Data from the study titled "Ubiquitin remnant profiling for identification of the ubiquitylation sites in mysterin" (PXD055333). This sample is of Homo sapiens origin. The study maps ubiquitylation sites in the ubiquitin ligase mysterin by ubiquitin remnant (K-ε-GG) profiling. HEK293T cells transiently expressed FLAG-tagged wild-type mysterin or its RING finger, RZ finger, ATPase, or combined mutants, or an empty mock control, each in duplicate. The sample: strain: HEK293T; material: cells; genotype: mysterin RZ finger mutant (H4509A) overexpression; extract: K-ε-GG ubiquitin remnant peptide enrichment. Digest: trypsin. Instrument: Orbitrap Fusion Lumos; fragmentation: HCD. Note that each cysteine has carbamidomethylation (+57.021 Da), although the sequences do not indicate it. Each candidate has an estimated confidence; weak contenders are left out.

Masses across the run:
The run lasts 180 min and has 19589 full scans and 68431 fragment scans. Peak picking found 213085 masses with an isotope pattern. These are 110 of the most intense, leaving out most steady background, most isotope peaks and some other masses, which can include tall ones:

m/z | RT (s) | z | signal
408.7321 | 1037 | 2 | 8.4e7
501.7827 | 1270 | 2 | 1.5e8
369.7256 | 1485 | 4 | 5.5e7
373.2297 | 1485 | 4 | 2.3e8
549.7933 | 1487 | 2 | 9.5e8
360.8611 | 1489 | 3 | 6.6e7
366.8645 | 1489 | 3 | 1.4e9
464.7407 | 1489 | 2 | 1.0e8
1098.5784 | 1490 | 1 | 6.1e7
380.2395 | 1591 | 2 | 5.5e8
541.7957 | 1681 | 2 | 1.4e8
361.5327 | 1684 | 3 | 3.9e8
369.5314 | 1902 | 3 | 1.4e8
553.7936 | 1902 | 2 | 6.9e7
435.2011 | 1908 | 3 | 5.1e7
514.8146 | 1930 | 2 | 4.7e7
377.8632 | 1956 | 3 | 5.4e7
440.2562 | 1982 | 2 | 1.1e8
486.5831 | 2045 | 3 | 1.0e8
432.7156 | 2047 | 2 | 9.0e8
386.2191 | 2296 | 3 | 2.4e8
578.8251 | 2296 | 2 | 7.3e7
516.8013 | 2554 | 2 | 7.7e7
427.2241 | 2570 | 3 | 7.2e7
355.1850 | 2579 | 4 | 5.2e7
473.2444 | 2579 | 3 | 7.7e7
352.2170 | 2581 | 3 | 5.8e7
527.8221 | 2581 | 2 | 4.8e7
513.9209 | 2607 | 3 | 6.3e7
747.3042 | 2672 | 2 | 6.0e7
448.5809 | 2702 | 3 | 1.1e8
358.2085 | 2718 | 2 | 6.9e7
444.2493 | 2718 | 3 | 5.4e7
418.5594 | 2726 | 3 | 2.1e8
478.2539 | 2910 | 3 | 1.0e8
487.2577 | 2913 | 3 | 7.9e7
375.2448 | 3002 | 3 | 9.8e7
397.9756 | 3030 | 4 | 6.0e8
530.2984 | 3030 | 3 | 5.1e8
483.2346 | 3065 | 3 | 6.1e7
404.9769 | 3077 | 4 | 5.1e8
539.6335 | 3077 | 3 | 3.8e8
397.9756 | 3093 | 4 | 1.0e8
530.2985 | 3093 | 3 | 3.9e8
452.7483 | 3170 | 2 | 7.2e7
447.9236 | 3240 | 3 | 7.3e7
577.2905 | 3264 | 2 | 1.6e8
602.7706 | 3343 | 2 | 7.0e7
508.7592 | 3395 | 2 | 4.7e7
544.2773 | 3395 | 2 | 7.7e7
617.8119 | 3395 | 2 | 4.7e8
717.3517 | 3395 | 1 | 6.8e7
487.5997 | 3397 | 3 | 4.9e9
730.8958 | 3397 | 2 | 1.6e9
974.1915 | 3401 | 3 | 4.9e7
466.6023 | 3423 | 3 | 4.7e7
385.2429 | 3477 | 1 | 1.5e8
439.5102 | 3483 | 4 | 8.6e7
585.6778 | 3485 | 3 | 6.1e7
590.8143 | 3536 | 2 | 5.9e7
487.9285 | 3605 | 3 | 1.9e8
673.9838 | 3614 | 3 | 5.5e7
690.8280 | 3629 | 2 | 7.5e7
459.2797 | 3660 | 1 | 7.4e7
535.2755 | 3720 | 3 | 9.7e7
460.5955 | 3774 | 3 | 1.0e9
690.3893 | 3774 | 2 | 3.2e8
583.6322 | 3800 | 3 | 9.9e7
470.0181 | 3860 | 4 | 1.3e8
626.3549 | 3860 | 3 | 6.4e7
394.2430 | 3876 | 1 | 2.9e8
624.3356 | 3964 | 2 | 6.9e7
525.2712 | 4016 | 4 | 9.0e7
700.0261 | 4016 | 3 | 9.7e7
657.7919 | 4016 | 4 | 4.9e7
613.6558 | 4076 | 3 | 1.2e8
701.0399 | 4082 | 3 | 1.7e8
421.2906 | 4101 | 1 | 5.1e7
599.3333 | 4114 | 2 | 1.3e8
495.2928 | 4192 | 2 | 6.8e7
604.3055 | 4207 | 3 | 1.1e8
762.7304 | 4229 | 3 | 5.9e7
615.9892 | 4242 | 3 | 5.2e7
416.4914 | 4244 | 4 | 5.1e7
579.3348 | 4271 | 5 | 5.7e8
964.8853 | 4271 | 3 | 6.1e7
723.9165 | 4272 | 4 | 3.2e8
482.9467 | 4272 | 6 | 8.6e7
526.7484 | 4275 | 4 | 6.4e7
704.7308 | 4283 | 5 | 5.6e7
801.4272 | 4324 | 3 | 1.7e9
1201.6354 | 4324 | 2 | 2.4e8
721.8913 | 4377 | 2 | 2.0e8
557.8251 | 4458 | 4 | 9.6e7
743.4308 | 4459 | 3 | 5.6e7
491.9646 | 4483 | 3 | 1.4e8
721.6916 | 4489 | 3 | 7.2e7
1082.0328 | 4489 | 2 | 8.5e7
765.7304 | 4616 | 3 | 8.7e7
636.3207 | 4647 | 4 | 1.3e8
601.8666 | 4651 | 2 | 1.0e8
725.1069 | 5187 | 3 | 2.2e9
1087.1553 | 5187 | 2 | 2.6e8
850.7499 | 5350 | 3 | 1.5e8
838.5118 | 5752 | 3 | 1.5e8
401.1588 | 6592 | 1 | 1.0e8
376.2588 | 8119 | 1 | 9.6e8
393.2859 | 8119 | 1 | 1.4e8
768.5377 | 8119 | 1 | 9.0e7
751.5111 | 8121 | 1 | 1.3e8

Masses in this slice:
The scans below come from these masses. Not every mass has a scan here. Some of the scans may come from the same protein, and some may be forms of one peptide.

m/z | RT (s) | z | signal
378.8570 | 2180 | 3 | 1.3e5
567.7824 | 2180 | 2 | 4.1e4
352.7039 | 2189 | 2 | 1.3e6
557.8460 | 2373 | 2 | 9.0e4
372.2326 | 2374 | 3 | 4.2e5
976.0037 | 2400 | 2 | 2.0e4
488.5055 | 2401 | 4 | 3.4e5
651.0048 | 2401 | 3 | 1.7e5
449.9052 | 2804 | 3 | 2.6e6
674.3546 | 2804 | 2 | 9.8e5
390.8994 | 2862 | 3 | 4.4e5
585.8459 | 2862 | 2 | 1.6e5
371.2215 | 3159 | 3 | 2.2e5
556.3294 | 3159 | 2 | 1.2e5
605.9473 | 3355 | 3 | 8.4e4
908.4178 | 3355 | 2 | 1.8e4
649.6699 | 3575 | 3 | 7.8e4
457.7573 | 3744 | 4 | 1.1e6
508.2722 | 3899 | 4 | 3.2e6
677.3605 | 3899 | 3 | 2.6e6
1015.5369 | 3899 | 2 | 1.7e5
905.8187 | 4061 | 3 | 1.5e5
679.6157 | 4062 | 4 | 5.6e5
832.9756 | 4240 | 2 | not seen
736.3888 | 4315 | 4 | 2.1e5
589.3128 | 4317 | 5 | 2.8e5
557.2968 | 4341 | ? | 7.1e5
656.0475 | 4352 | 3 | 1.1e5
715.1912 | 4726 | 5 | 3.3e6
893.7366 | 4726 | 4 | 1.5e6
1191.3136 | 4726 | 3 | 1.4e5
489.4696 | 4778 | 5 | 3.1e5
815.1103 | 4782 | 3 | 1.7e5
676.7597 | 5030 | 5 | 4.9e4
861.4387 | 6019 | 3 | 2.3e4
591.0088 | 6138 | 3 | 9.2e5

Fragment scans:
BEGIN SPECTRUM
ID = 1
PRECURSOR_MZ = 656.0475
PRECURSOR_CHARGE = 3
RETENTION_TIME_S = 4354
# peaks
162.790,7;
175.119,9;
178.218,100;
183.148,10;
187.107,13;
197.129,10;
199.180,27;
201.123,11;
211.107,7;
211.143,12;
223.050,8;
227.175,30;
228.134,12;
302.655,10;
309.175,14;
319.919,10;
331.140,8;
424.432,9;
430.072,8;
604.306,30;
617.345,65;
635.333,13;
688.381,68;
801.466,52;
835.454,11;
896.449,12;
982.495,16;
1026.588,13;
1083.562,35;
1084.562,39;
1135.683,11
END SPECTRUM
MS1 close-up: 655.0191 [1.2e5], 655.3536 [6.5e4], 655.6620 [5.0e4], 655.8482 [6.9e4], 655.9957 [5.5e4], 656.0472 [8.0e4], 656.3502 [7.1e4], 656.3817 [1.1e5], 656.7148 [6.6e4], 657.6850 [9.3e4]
Fragment matches: 175.119 = y1; 617.345 = y5; 309.175 = y5 2+; 688.381 = y6; 801.466 = y7; 227.175 = b2; 199.180 = a2
Possible sequences:
1. LLIQQNK(+114.04)NVIAPLMTR (fairly high)
Protein: Procollagen-lysine,2-oxoglutarate 5-dioxygenase 1 (PLOD1, Q02809)

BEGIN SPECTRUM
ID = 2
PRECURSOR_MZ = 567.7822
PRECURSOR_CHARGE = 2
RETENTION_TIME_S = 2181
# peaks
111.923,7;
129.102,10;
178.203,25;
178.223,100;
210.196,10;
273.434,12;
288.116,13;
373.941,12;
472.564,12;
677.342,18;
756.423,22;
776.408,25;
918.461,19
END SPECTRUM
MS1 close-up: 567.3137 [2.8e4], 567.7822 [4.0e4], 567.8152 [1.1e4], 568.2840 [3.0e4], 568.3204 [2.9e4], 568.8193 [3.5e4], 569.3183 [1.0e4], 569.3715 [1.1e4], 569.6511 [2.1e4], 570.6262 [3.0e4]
Fragment matches: 677.342 = y4; 776.408 = y5; 288.116 = b3
Possible sequences:
1. TDAAVEMK(+114.04)R (fairly high)
Protein: Drebrin (DBN1, Q16643)

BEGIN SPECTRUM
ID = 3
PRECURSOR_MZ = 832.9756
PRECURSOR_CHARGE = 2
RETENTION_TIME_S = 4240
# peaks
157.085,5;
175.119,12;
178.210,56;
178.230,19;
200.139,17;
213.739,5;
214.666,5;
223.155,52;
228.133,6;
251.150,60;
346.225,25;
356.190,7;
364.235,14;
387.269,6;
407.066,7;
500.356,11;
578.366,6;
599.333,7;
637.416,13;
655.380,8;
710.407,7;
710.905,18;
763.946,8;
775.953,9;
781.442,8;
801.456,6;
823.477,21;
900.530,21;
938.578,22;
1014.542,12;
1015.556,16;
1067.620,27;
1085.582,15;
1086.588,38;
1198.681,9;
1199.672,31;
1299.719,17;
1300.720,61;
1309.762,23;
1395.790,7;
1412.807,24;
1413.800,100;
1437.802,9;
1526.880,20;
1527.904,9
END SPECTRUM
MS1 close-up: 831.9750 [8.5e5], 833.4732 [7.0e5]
Fragment matches: 175.119 = y1; 387.269 = y3; 500.356 = y4; 637.416 = y5; 938.578 = y8; 1067.620 = y9; 1309.762 = y10; 655.380 = y10 2+; 1437.802 = y11; 775.953 = y12 2+; 228.133 = b2; 356.190 = b3; 710.407 = y11-H2O 2+; 710.905 = y11-NH3 2+; 200.139 = a2; 364.235 = LHL internal
Possible sequences:
1. NIQK(+114.04)ESTLHLVLR (high)
Protein: Ubiquitin-ribosomal protein eS31 fusion protein (RPS27A, P62979) (or a close relative)

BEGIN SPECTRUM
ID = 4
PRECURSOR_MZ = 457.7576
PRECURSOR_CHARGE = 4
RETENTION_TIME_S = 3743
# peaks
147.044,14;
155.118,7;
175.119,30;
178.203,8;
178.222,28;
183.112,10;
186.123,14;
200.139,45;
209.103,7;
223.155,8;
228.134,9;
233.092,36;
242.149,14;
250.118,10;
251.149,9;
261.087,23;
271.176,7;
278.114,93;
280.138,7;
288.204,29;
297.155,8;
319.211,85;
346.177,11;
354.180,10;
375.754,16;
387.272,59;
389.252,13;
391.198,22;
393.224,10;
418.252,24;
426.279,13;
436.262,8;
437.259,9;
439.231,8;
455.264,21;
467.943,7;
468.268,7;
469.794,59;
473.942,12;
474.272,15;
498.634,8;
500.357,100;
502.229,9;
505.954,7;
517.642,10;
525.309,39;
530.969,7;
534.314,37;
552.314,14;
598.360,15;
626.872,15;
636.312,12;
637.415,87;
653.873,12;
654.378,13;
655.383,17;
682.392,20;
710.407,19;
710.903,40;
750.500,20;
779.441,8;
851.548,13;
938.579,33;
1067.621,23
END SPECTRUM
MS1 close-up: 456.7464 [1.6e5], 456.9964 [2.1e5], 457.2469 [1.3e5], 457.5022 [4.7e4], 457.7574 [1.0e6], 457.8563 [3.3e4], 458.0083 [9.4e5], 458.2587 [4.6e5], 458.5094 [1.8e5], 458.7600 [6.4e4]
Relative to scan 3, this peptide measures about 163.06 Da heavier. Recurring here: scan 3's y1, y3, y4, y5, y8, y9 and y10 2+. Moved by the same mass: scan 3's b2 to 391.198 (b3 here).
Fragment matches: 175.119 = y1; 288.204 = y2; 387.272 = y3; 500.357 = y4; 637.415 = y5; 319.211 = y5 2+; 750.500 = y6; 375.754 = y6 2+; 851.548 = y7; 426.279 = y7 2+; 938.579 = y8; 469.794 = y8 2+; 1067.621 = y9; 534.314 = y9 2+; 655.383 = y10 2+; 437.259 = y10 3+; 517.642 = y12 3+; 278.114 = b2; 391.198 = b3; 271.176 = y2-NH3; 525.309 = y9-H2O 2+; 710.407 = y11-H2O 2+; 710.903 = y11-NH3 2+; 261.087 = b2-NH3; 502.229 = b4-NH3; 250.118 = a2; 200.139 = NI-CO internal; 223.155 = LH-CO internal; 228.134 = NI internal; 242.149 = IQ internal; 251.149 = LH internal; 439.231 = STLH internal
Possible sequences:
1. YNIQK(+114.04)ESTLHLVLR (high)
Protein: Ubiquitin-ribosomal protein eS31 fusion protein (RPS27A, P62979) (or a close relative)

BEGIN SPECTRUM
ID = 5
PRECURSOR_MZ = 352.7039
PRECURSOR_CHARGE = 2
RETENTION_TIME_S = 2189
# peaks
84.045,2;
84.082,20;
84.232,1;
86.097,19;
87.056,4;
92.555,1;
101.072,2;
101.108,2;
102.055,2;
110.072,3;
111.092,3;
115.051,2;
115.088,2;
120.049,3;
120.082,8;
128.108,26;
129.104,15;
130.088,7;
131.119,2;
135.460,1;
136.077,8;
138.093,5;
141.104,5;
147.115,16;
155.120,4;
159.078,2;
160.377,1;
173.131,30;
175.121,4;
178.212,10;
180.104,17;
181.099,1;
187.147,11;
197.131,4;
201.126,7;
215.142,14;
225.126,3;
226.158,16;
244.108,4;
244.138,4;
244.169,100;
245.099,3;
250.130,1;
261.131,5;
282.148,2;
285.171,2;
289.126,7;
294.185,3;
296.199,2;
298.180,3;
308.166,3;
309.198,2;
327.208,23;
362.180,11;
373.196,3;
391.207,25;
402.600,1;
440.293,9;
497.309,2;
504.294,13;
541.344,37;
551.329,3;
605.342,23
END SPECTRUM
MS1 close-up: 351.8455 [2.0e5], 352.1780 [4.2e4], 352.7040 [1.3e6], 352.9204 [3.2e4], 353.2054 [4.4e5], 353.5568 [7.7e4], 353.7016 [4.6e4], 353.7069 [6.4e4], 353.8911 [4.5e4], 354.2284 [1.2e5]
Fragment matches: nothing assigned
Possible sequences: no confident match

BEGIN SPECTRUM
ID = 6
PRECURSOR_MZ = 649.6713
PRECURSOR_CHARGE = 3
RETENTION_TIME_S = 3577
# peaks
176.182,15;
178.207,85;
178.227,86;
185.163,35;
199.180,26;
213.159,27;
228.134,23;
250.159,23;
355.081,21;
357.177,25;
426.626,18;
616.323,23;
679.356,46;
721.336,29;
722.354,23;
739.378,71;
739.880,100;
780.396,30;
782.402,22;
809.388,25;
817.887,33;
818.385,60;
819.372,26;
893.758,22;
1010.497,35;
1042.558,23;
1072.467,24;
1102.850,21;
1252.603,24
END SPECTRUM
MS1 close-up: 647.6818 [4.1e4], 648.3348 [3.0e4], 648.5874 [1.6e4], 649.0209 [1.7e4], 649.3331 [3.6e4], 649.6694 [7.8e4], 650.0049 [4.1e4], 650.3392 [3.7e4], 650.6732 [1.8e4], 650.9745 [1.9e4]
Fragment matches: 679.356 = y5; 780.396 = y6; 1010.497 = y8; 739.378 = y11 2+; 228.134 = b2; 357.177 = b3; 739.880 = y11 2+ iso1
Possible sequences:
1. VQEIPQK(+114.04)ETTPFYPR (fairly high)
Protein: GDP-mannose 4,6 dehydratase (GMDS, O60547)

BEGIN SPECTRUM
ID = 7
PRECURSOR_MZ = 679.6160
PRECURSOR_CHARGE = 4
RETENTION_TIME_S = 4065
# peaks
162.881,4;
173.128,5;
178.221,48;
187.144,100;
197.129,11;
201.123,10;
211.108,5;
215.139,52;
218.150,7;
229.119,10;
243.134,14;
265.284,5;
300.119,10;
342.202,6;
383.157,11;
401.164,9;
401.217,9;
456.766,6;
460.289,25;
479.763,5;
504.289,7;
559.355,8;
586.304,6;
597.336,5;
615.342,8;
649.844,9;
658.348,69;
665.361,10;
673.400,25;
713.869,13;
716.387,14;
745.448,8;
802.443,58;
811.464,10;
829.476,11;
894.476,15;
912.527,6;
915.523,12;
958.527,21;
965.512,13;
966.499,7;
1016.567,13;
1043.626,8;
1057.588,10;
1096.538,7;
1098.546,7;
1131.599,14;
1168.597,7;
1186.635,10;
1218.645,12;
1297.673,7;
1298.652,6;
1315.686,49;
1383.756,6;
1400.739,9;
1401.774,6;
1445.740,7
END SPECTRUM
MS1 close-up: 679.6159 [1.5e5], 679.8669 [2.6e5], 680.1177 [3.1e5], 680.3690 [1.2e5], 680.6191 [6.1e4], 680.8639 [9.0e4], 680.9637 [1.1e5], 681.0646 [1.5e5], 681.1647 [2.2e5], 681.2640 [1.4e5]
Fragment matches: 218.150 = y2; 460.289 = y3; 559.355 = y4; 673.400 = y5; 802.443 = y6; 915.523 = y7; 1016.567 = y8; 1131.599 = y9; 1218.645 = y10; 1315.686 = y11; 658.348 = y11 2+; 215.139 = b2; 615.342 = b5; 716.387 = b6; 829.476 = b7; 1400.739 = b12; 201.123 = y2-NH3; 1297.673 = y11-H2O; 1298.652 = y11-NH3; 649.844 = y11-NH3 2+; 713.869 = y12-H2O 2+; 197.129 = b2-H2O; 597.336 = b5-H2O; 811.464 = b7-H2O; 912.527 = b8-H2O; 456.766 = b8-H2O 2+; 1383.756 = b12-NH3; 187.144 = a2; 211.108 = EV-H2O internal; 229.119 = EV internal; 243.134 = LE internal; 300.119 = PSD internal; 342.202 = LEV internal; 401.164 = PSDT internal; 401.217 = TGK(+114.04) internal
Possible sequences:
1. TLTGK(+114.04)TITLEVEPSDTIENVK(+114.04)AK (fairly high)
Protein: Ubiquitin-ribosomal protein eS31 fusion protein (RPS27A, P62979) (or a close relative)

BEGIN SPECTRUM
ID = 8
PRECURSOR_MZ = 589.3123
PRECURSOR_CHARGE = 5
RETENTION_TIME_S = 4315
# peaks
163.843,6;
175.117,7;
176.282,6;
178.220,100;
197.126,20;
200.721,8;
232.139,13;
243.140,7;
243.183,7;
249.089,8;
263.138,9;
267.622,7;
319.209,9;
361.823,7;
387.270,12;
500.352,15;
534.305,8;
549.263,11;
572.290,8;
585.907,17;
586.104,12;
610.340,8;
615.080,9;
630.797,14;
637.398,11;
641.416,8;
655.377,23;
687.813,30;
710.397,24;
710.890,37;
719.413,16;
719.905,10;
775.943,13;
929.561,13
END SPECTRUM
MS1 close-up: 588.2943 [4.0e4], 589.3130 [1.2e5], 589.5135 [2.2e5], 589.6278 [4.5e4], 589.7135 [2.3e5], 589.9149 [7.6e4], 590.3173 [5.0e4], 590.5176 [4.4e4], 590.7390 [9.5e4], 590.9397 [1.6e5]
Compared with scan 4, this peptide measures about 1114.52 Da heavier. Recurring here: scan 4's y1, y3, y4, y5 2+, y9 2+ and y10 2+.
Fragment matches: 175.117 = y1; 387.270 = y3; 500.352 = y4; 637.398 = y5; 319.209 = y5 2+; 534.305 = y9 2+; 655.377 = y10 2+; 719.413 = y11 2+; 775.943 = y12 2+; 710.397 = y11-H2O 2+; 710.890 = y11-NH3 2+; 549.263 = b10-H2O 2+; 630.797 = b11-H2O 2+; 687.813 = b12-H2O 2+; 585.907 = parent-NH3 5+; 586.104 = parent-NH3 5+ iso1
Possible sequences:
1. QLEDGRTLSDYNIQK(+114.04)ESTLHLVLR (fairly high)
Protein: Ubiquitin-ribosomal protein eS31 fusion protein (RPS27A, P62979) (or a close relative)

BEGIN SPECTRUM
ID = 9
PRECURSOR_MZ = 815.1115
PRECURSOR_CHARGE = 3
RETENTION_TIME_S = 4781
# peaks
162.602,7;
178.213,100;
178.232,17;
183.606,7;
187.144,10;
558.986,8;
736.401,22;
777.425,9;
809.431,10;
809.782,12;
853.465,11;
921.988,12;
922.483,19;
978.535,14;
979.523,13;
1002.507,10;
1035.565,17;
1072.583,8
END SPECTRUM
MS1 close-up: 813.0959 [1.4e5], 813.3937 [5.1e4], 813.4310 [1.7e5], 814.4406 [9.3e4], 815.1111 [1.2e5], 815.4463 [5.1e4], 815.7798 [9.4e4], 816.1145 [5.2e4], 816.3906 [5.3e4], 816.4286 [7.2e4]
Fragment matches: 736.401 = y5; 978.535 = y7; 1035.565 = y8; 853.465 = y14 2+; 921.988 = y15 2+; 809.431 = parent-NH3 3+; 922.483 = y15 2+ iso1
Possible sequences:
1. LSSSIIHEIDSILGNKPYSK(+114.04)K (fairly high)
Protein: Voltage-gated potassium channel subunit beta-2 (KCNAB2, Q13303)

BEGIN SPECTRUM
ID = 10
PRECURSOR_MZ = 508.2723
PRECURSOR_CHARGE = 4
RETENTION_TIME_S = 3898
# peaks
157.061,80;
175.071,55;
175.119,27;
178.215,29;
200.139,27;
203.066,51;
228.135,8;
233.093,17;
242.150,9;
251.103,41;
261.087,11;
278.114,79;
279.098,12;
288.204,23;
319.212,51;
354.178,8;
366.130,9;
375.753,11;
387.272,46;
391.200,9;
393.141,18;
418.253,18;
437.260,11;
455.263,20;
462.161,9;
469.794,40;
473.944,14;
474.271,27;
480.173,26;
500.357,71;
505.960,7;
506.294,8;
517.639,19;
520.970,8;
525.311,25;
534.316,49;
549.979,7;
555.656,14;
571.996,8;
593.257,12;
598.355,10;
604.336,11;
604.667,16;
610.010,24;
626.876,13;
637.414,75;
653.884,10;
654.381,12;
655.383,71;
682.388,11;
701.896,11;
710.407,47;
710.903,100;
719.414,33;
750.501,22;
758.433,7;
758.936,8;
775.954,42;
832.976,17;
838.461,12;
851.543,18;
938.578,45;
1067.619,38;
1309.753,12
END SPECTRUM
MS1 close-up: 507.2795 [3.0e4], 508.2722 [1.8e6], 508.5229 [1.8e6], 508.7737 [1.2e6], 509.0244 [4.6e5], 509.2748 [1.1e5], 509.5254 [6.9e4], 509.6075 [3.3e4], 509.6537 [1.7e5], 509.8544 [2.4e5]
Compared with scan 4, the neutral mass is about 202.06 Da heavier. Recurring here: scan 4's y7, y8, y8 2+, y9, y9 2+, y10 2+, y10 3+ and y12 3+. Moved by the same mass: scan 4's b2 to 480.173 (b4 here), b3 to 593.257 (b5 here).
Fragment matches: 175.119 = y1; 288.204 = y2; 387.272 = y3; 500.357 = y4; 637.414 = y5; 319.212 = y5 2+; 750.501 = y6; 375.753 = y6 2+; 851.543 = y7; 938.578 = y8; 469.794 = y8 2+; 1067.619 = y9; 534.316 = y9 2+; 1309.753 = y10; 655.383 = y10 2+; 437.260 = y10 3+; 719.414 = y11 2+; 775.954 = y12 2+; 517.639 = y12 3+; 832.976 = y13 2+; 555.656 = y13 3+; 610.010 = y14 3+; 203.066 = b2; 366.130 = b3; 480.173 = b4; 593.257 = b5; 525.311 = y9-H2O 2+; 710.407 = y11-H2O 2+; 710.903 = y11-NH3 2+; 462.161 = b4-H2O; 175.071 = a2; 200.139 = NI-CO internal; 228.135 = NI internal; 242.150 = IQ internal; 251.103 = DY-CO internal; 278.114 = YN internal; 279.098 = DY internal; 391.200 = YNI internal; 393.141 = DYN internal
Possible sequences:
1. SDYNIQK(+114.04)ESTLHLVLR (high)
Protein: Ubiquitin-ribosomal protein eS31 fusion protein (RPS27A, P62979) (or a close relative)

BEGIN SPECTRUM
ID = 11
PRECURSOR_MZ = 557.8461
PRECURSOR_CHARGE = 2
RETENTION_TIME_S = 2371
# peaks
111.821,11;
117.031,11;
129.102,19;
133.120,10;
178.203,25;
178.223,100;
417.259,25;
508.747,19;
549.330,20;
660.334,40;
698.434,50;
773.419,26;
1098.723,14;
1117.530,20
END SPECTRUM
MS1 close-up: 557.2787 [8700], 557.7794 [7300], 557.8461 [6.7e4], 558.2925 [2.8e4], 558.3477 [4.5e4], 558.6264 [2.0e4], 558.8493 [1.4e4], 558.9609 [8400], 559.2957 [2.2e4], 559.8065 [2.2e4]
Fragment matches: 417.259 = b3; 698.434 = b6; 549.330 = parent-NH3 2+
Possible sequences:
1. LFRPLAK(+114.04)R (fairly high)
Protein: Ceramide synthase 1 (CERS1, P27544)

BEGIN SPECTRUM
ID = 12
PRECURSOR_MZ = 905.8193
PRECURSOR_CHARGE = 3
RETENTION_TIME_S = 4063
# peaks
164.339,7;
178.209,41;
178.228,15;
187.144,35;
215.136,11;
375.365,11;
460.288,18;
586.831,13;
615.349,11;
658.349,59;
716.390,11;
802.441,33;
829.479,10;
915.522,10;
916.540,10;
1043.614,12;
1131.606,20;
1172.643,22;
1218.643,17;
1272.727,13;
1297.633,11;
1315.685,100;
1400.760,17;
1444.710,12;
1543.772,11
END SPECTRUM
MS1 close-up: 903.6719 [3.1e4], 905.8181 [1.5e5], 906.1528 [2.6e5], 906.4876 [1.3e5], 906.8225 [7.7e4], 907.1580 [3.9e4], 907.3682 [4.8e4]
Same neutral mass as scan 7, in a different charge state and at about the same time. Recurring here: that scan's b12, y3, y6, y7, y9, y10, y11 and y11 2+.
Fragment matches: 460.288 = y3; 802.441 = y6; 915.522 = y7; 1131.606 = y9; 1218.643 = y10; 1315.685 = y11; 658.349 = y11 2+; 1444.710 = y12; 1543.772 = y13; 215.136 = b2; 615.349 = b5; 716.390 = b6; 829.479 = b7; 1043.614 = b9; 1172.643 = b10; 586.831 = b10 2+; 1400.760 = b12; 187.144 = a2
Possible sequences:
1. TLTGK(+114.04)TITLEVEPSDTIENVK(+114.04)AK (medium)
Protein: Ubiquitin-ribosomal protein eS31 fusion protein (RPS27A, P62979) (or a close relative), if the peptide is right

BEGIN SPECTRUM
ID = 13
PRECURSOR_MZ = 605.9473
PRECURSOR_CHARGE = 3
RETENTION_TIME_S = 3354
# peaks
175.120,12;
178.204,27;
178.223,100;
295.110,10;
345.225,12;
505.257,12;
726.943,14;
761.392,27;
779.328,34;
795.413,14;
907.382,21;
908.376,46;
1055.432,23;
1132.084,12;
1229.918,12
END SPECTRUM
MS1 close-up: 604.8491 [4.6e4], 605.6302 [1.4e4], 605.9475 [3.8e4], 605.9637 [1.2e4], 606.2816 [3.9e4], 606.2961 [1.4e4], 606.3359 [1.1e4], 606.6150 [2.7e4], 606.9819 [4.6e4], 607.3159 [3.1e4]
Fragment matches: 175.120 = y1; 345.225 = y3; 505.257 = y4; 779.328 = y6; 908.376 = y7; 1055.432 = y8; 761.392 = b5
Possible sequences:
1. K(+114.04)YLNQFENCCGLR (high)
Protein: Inhibitor of nuclear factor kappa-B kinase subunit beta (IKBKB, O14920)

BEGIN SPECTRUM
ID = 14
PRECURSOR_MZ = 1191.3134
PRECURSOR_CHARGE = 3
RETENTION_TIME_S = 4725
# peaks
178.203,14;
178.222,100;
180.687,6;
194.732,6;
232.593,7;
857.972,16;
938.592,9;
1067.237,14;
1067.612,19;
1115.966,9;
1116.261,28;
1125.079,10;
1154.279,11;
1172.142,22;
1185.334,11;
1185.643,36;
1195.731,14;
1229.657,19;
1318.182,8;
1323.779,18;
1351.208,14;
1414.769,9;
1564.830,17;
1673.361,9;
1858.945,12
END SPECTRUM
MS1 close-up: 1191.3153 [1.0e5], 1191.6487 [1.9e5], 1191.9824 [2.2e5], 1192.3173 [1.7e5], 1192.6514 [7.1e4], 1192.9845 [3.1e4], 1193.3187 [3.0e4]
Fragment matches: 938.592 = y8; 1067.612 = y9; 1195.731 = y10; 1323.779 = y11; 1172.142 = y20 2+; 1414.769 = y24 2+; 1673.361 = y28 2+; 1229.657 = b10; 1858.945 = b16; 1125.079 = b19 2+; 1185.643 = parent-NH3 3+
Possible sequences:
1. LIFAGK(+114.04)QLEDGRTLSDYNIQKESTLHLVLR (fairly high)
Protein: Ubiquitin-ribosomal protein eS31 fusion protein (RPS27A, P62979) (or a close relative)

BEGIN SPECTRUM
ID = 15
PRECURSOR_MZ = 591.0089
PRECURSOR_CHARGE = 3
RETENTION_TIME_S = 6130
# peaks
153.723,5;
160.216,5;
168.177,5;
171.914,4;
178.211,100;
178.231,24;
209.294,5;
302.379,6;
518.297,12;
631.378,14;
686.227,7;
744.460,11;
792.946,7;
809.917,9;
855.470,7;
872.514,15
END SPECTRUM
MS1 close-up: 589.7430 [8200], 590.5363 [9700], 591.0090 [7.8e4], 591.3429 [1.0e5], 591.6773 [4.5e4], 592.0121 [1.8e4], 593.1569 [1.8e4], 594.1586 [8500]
Fragment matches: 518.297 = y3; 631.378 = y4; 744.460 = y5; 872.514 = y6
Possible sequences:
1. WALSSLLQQLLK(+114.04)EK (medium)
2. WALSSLLQQLLKEK(+114.04) (very low)
Protein: E3 ubiquitin-protein ligase LRSAM1 (LRSAM1, Q6UWE0)

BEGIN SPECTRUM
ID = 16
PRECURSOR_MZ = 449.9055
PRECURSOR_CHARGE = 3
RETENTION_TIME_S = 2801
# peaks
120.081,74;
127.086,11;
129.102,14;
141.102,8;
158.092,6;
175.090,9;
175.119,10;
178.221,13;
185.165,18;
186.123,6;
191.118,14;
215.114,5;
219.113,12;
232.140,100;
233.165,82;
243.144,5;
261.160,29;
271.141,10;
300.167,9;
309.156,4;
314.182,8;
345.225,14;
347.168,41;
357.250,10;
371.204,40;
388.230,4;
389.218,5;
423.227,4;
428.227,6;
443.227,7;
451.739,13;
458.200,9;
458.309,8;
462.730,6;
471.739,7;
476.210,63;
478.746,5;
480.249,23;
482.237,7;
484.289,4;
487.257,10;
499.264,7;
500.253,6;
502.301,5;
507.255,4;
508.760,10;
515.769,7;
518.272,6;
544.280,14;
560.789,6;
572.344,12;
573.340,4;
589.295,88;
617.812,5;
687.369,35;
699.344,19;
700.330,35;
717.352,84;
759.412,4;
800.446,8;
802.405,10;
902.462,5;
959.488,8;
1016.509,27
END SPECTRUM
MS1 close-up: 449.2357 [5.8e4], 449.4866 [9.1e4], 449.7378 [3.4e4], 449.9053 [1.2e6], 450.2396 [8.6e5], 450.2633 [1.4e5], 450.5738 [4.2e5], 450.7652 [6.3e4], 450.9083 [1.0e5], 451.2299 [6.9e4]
Fragment matches: 175.119 = y1; 232.140 = y2; 347.168 = y3; 476.210 = y4; 589.295 = y5; 717.352 = y6; 959.488 = y7; 480.249 = y7 2+; 1016.509 = y8; 508.760 = y8 2+; 544.280 = y9 2+; 617.812 = y10 2+; 261.160 = b2; 389.218 = b4; 759.412 = b6; 158.092 = y1-NH3; 215.114 = y2-NH3; 458.200 = y4-H2O; 699.344 = y6-H2O; 700.330 = y6-NH3; 471.739 = y7-NH3 2+; 371.204 = b4-H2O; 233.165 = a2; 191.118 = FA-CO internal; 219.113 = FA internal; 300.167 = GK(+114.04) internal; 428.227 = GK(+114.04)Q internal; 484.289 = K(+114.04)QL internal; 499.264 = AGK(+114.04)Q internal; 518.272 = FAGK(+114.04) internal; 120.081 = imm(F)
Possible sequences:
1. IFAGK(+114.04)QLEDGR (high)
Protein: Ubiquitin-ribosomal protein eS31 fusion protein (RPS27A, P62979) (or a close relative)

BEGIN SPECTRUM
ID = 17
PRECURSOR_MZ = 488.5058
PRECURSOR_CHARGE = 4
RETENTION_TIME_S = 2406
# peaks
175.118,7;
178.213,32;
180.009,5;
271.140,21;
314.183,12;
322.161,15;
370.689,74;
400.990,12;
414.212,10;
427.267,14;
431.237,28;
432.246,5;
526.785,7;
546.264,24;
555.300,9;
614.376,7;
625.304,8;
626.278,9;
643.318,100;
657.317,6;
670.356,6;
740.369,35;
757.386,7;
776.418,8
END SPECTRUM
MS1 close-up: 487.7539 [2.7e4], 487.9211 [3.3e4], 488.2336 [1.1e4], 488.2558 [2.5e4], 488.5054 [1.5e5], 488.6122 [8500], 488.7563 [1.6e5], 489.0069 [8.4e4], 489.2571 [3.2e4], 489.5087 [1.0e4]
Fragment matches: 175.118 = y1; 431.237 = y3; 546.264 = y4; 643.318 = y5; 322.161 = y5 2+; 740.369 = y6; 370.689 = y6 2+; 314.183 = b2; 427.267 = b3; 670.356 = b5; 414.212 = y3-NH3; 625.304 = y5-H2O
Possible sequences:
1. AK(+114.04)IQDK(+114.04)EGIPPDQQR (fairly high)
Protein: Ubiquitin-ribosomal protein eS31 fusion protein (RPS27A, P62979) (or a close relative)

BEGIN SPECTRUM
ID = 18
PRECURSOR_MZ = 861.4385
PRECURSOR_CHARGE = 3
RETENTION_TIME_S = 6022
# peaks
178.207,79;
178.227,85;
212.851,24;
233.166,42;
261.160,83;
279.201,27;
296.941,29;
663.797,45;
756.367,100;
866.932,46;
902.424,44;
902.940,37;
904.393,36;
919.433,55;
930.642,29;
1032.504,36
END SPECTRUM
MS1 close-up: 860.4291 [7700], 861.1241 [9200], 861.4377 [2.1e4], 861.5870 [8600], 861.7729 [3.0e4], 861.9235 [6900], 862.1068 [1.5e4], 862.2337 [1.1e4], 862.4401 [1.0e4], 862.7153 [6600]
Fragment matches: 756.367 = y6; 919.433 = y7; 1032.504 = y8; 866.932 = y13 2+; 902.424 = y14 2+; 261.160 = b2; 233.166 = a2
Possible sequences:
1. FLLEYIAPMTEK(+114.04)LYPGYYTR (fairly high)
Protein: Procollagen-lysine,2-oxoglutarate 5-dioxygenase 1 (PLOD1, Q02809)

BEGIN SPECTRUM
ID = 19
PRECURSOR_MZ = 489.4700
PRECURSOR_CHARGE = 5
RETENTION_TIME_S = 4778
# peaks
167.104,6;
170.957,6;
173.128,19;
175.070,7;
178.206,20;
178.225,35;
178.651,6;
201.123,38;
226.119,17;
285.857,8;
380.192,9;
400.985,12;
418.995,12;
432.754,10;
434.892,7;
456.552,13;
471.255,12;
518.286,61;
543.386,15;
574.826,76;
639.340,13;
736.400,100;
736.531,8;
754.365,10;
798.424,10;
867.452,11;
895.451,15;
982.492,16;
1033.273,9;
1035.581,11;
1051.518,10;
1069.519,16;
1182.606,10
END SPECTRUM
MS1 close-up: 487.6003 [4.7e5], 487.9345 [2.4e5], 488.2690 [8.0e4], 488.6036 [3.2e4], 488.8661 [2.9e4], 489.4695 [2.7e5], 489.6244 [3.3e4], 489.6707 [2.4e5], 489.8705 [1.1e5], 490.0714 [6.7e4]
Fragment matches: 639.340 = y4; 736.400 = y5; 432.754 = y6 2+; 518.286 = y8 2+; 574.826 = y9 2+; 201.123 = b2; 867.452 = b8; 1182.606 = b11; 173.128 = a2; 175.070 = SS internal; 380.192 = IHE internal
Possible sequences:
1. LSSSIIHEIDSILGNKPYSK(+114.04)K (low)
2. LSSSIIHEIDSILGNKPYSKK(+114.04) (very low)
Protein: Voltage-gated potassium channel subunit beta-2 (KCNAB2, Q13303)

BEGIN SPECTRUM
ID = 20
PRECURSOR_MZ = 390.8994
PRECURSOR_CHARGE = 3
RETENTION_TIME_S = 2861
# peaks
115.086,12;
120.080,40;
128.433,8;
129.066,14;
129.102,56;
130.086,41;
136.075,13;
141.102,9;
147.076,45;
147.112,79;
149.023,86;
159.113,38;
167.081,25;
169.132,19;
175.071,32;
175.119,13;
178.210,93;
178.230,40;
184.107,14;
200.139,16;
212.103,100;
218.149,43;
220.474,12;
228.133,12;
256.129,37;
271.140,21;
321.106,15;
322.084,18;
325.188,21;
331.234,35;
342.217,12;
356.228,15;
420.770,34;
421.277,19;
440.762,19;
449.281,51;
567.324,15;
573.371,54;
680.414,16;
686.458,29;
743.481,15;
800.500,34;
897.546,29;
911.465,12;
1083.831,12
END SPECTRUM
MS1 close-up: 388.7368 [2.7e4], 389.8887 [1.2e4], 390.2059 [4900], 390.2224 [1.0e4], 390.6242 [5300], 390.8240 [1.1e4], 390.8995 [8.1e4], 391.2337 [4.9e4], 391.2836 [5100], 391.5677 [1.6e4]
Fragment matches: 147.112 = y1; 218.149 = y2; 331.234 = y3; 573.371 = y4; 686.458 = y5; 800.500 = y6; 897.546 = y7; 449.281 = y7 2+; 175.071 = b2; 129.102 = y1-H2O; 130.086 = y1-NH3; 200.139 = y2-H2O; 440.762 = y7-NH3 2+; 256.129 = b3-H2O; 147.076 = a2; 325.188 = PNI internal; 567.324 = PNIK(+114.04) internal
Possible sequences:
1. SSVPNIK(+114.04)LAK (high)
Protein: Claudin-12 (CLDN12, P56749)

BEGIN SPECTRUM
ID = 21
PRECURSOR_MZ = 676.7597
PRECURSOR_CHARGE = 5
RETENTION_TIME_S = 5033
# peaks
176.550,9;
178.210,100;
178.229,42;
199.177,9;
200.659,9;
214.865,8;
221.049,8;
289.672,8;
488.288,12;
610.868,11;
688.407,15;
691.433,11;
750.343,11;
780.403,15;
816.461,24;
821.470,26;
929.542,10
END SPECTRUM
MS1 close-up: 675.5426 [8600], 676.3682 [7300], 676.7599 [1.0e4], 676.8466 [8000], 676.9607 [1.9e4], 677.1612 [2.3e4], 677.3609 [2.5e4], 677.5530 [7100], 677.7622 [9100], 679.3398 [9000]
Fragment matches: 488.288 = y3; 688.407 = y5; 816.461 = y6; 929.542 = y7; 821.470 = b7
Possible sequences:
1. LVHILNMVTGTIHTYPVTEDESLQSLK(+114.04)AR (low)
Protein: Inhibitor of nuclear factor kappa-B kinase subunit beta (IKBKB, O14920), if the peptide is right

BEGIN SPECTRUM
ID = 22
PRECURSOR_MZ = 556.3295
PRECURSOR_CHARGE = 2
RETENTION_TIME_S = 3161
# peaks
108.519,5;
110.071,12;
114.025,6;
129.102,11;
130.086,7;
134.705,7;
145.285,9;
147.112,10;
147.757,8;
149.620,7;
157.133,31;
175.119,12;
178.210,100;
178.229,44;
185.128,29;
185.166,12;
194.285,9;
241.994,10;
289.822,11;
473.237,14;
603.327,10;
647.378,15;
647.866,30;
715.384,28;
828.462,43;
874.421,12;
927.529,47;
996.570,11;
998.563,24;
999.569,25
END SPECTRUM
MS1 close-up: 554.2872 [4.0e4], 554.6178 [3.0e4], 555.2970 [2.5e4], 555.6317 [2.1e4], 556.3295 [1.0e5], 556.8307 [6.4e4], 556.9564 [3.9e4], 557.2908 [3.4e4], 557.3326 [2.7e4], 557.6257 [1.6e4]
Fragment matches: 147.112 = y1; 473.237 = y3; 715.384 = y4; 828.462 = y5; 927.529 = y6; 998.563 = y7; 185.128 = b2; 129.102 = y1-H2O; 130.086 = y1-NH3; 157.133 = a2; 999.569 = y7 iso1
Possible sequences:
1. LAVLK(+114.04)YYK (high)
Protein: Ubiquitin-ribosomal protein eS31 fusion protein (RPS27A, P62979)

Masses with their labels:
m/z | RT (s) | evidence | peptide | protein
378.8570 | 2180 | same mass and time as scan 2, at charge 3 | TDAAVEMK(+114.04)R | DBN1
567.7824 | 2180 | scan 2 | TDAAVEMK(+114.04)R | DBN1
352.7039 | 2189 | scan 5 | not assigned | -
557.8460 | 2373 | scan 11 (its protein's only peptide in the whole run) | LFRPLAK(+114.04)R | CERS1 (rests on one peptide)
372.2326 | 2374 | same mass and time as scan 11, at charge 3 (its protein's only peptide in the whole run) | LFRPLAK(+114.04)R | CERS1 (rests on one peptide)
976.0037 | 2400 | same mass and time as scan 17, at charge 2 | AK(+114.04)IQDK(+114.04)EGIPPDQQR | RPS27A (or a close relative)
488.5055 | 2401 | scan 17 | AK(+114.04)IQDK(+114.04)EGIPPDQQR | RPS27A (or a close relative)
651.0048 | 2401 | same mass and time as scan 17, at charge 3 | AK(+114.04)IQDK(+114.04)EGIPPDQQR | RPS27A (or a close relative)
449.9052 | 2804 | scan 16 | IFAGK(+114.04)QLEDGR | RPS27A (or a close relative)
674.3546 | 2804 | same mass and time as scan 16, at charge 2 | IFAGK(+114.04)QLEDGR | RPS27A (or a close relative)
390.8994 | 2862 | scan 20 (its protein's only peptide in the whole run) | SSVPNIK(+114.04)LAK | CLDN12 (rests on one peptide)
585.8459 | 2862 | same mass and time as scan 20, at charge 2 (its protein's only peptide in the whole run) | SSVPNIK(+114.04)LAK | CLDN12 (rests on one peptide)
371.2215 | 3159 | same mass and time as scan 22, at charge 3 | LAVLK(+114.04)YYK | RPS27A
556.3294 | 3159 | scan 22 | LAVLK(+114.04)YYK | RPS27A
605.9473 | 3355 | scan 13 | K(+114.04)YLNQFENCCGLR | IKBKB
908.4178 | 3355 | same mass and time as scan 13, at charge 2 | K(+114.04)YLNQFENCCGLR | IKBKB
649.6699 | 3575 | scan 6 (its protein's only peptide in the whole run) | VQEIPQK(+114.04)ETTPFYPR | GMDS (rests on one peptide)
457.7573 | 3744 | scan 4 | YNIQK(+114.04)ESTLHLVLR | RPS27A (or a close relative)
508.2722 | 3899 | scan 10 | SDYNIQK(+114.04)ESTLHLVLR | RPS27A (or a close relative)
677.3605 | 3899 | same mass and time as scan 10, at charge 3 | SDYNIQK(+114.04)ESTLHLVLR | RPS27A (or a close relative)
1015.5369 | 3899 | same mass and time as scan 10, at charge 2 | SDYNIQK(+114.04)ESTLHLVLR | RPS27A (or a close relative)
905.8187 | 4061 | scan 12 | TLTGK(+114.04)TITLEVEPSDTIENVK(+114.04)AK (uncertain) | RPS27A (or a close relative), if the peptide is right
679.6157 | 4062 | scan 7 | TLTGK(+114.04)TITLEVEPSDTIENVK(+114.04)AK | RPS27A (or a close relative)
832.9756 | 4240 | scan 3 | NIQK(+114.04)ESTLHLVLR | RPS27A (or a close relative)
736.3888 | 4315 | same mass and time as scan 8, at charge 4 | QLEDGRTLSDYNIQK(+114.04)ESTLHLVLR | RPS27A (or a close relative)
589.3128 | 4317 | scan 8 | QLEDGRTLSDYNIQK(+114.04)ESTLHLVLR | RPS27A (or a close relative)
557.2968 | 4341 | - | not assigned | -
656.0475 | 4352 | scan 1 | LLIQQNK(+114.04)NVIAPLMTR | PLOD1
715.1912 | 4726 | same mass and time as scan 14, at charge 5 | LIFAGK(+114.04)QLEDGRTLSDYNIQKESTLHLVLR | RPS27A (or a close relative)
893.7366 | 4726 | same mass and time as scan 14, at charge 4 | LIFAGK(+114.04)QLEDGRTLSDYNIQKESTLHLVLR | RPS27A (or a close relative)
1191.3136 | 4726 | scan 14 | LIFAGK(+114.04)QLEDGRTLSDYNIQKESTLHLVLR | RPS27A (or a close relative)
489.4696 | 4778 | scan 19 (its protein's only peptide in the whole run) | LSSSIIHEIDSILGNKPYSK(+114.04)K (site uncertain) | KCNAB2 (rests on one peptide)
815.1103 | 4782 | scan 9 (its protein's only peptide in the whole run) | LSSSIIHEIDSILGNKPYSK(+114.04)K | KCNAB2 (rests on one peptide)
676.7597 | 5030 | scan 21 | LVHILNMVTGTIHTYPVTEDESLQSLK(+114.04)AR (uncertain) | IKBKB, if the peptide is right
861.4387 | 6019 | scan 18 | FLLEYIAPMTEK(+114.04)LYPGYYTR | PLOD1
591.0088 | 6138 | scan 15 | WALSSLLQQLLK(+114.04)EK (site uncertain) | LRSAM1

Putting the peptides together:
- Scans 1 and 18: 2 peptides of Procollagen-lysine,2-oxoglutarate 5-dioxygenase 1 (PLOD1, Q02809). These scans cover residues 395-410 and 615-634 of its 727 residues.
- Scans 3, 4, 7, 8, 10, 14, 16, 17 and 22: 9 peptides of Ubiquitin-ribosomal protein eS31 fusion protein (RPS27A, P62979). These scans cover residues 7-72 and 100-107 of its 156 residues. 8 of the peptides could also come from a close relative. Scan 12 may belong here too.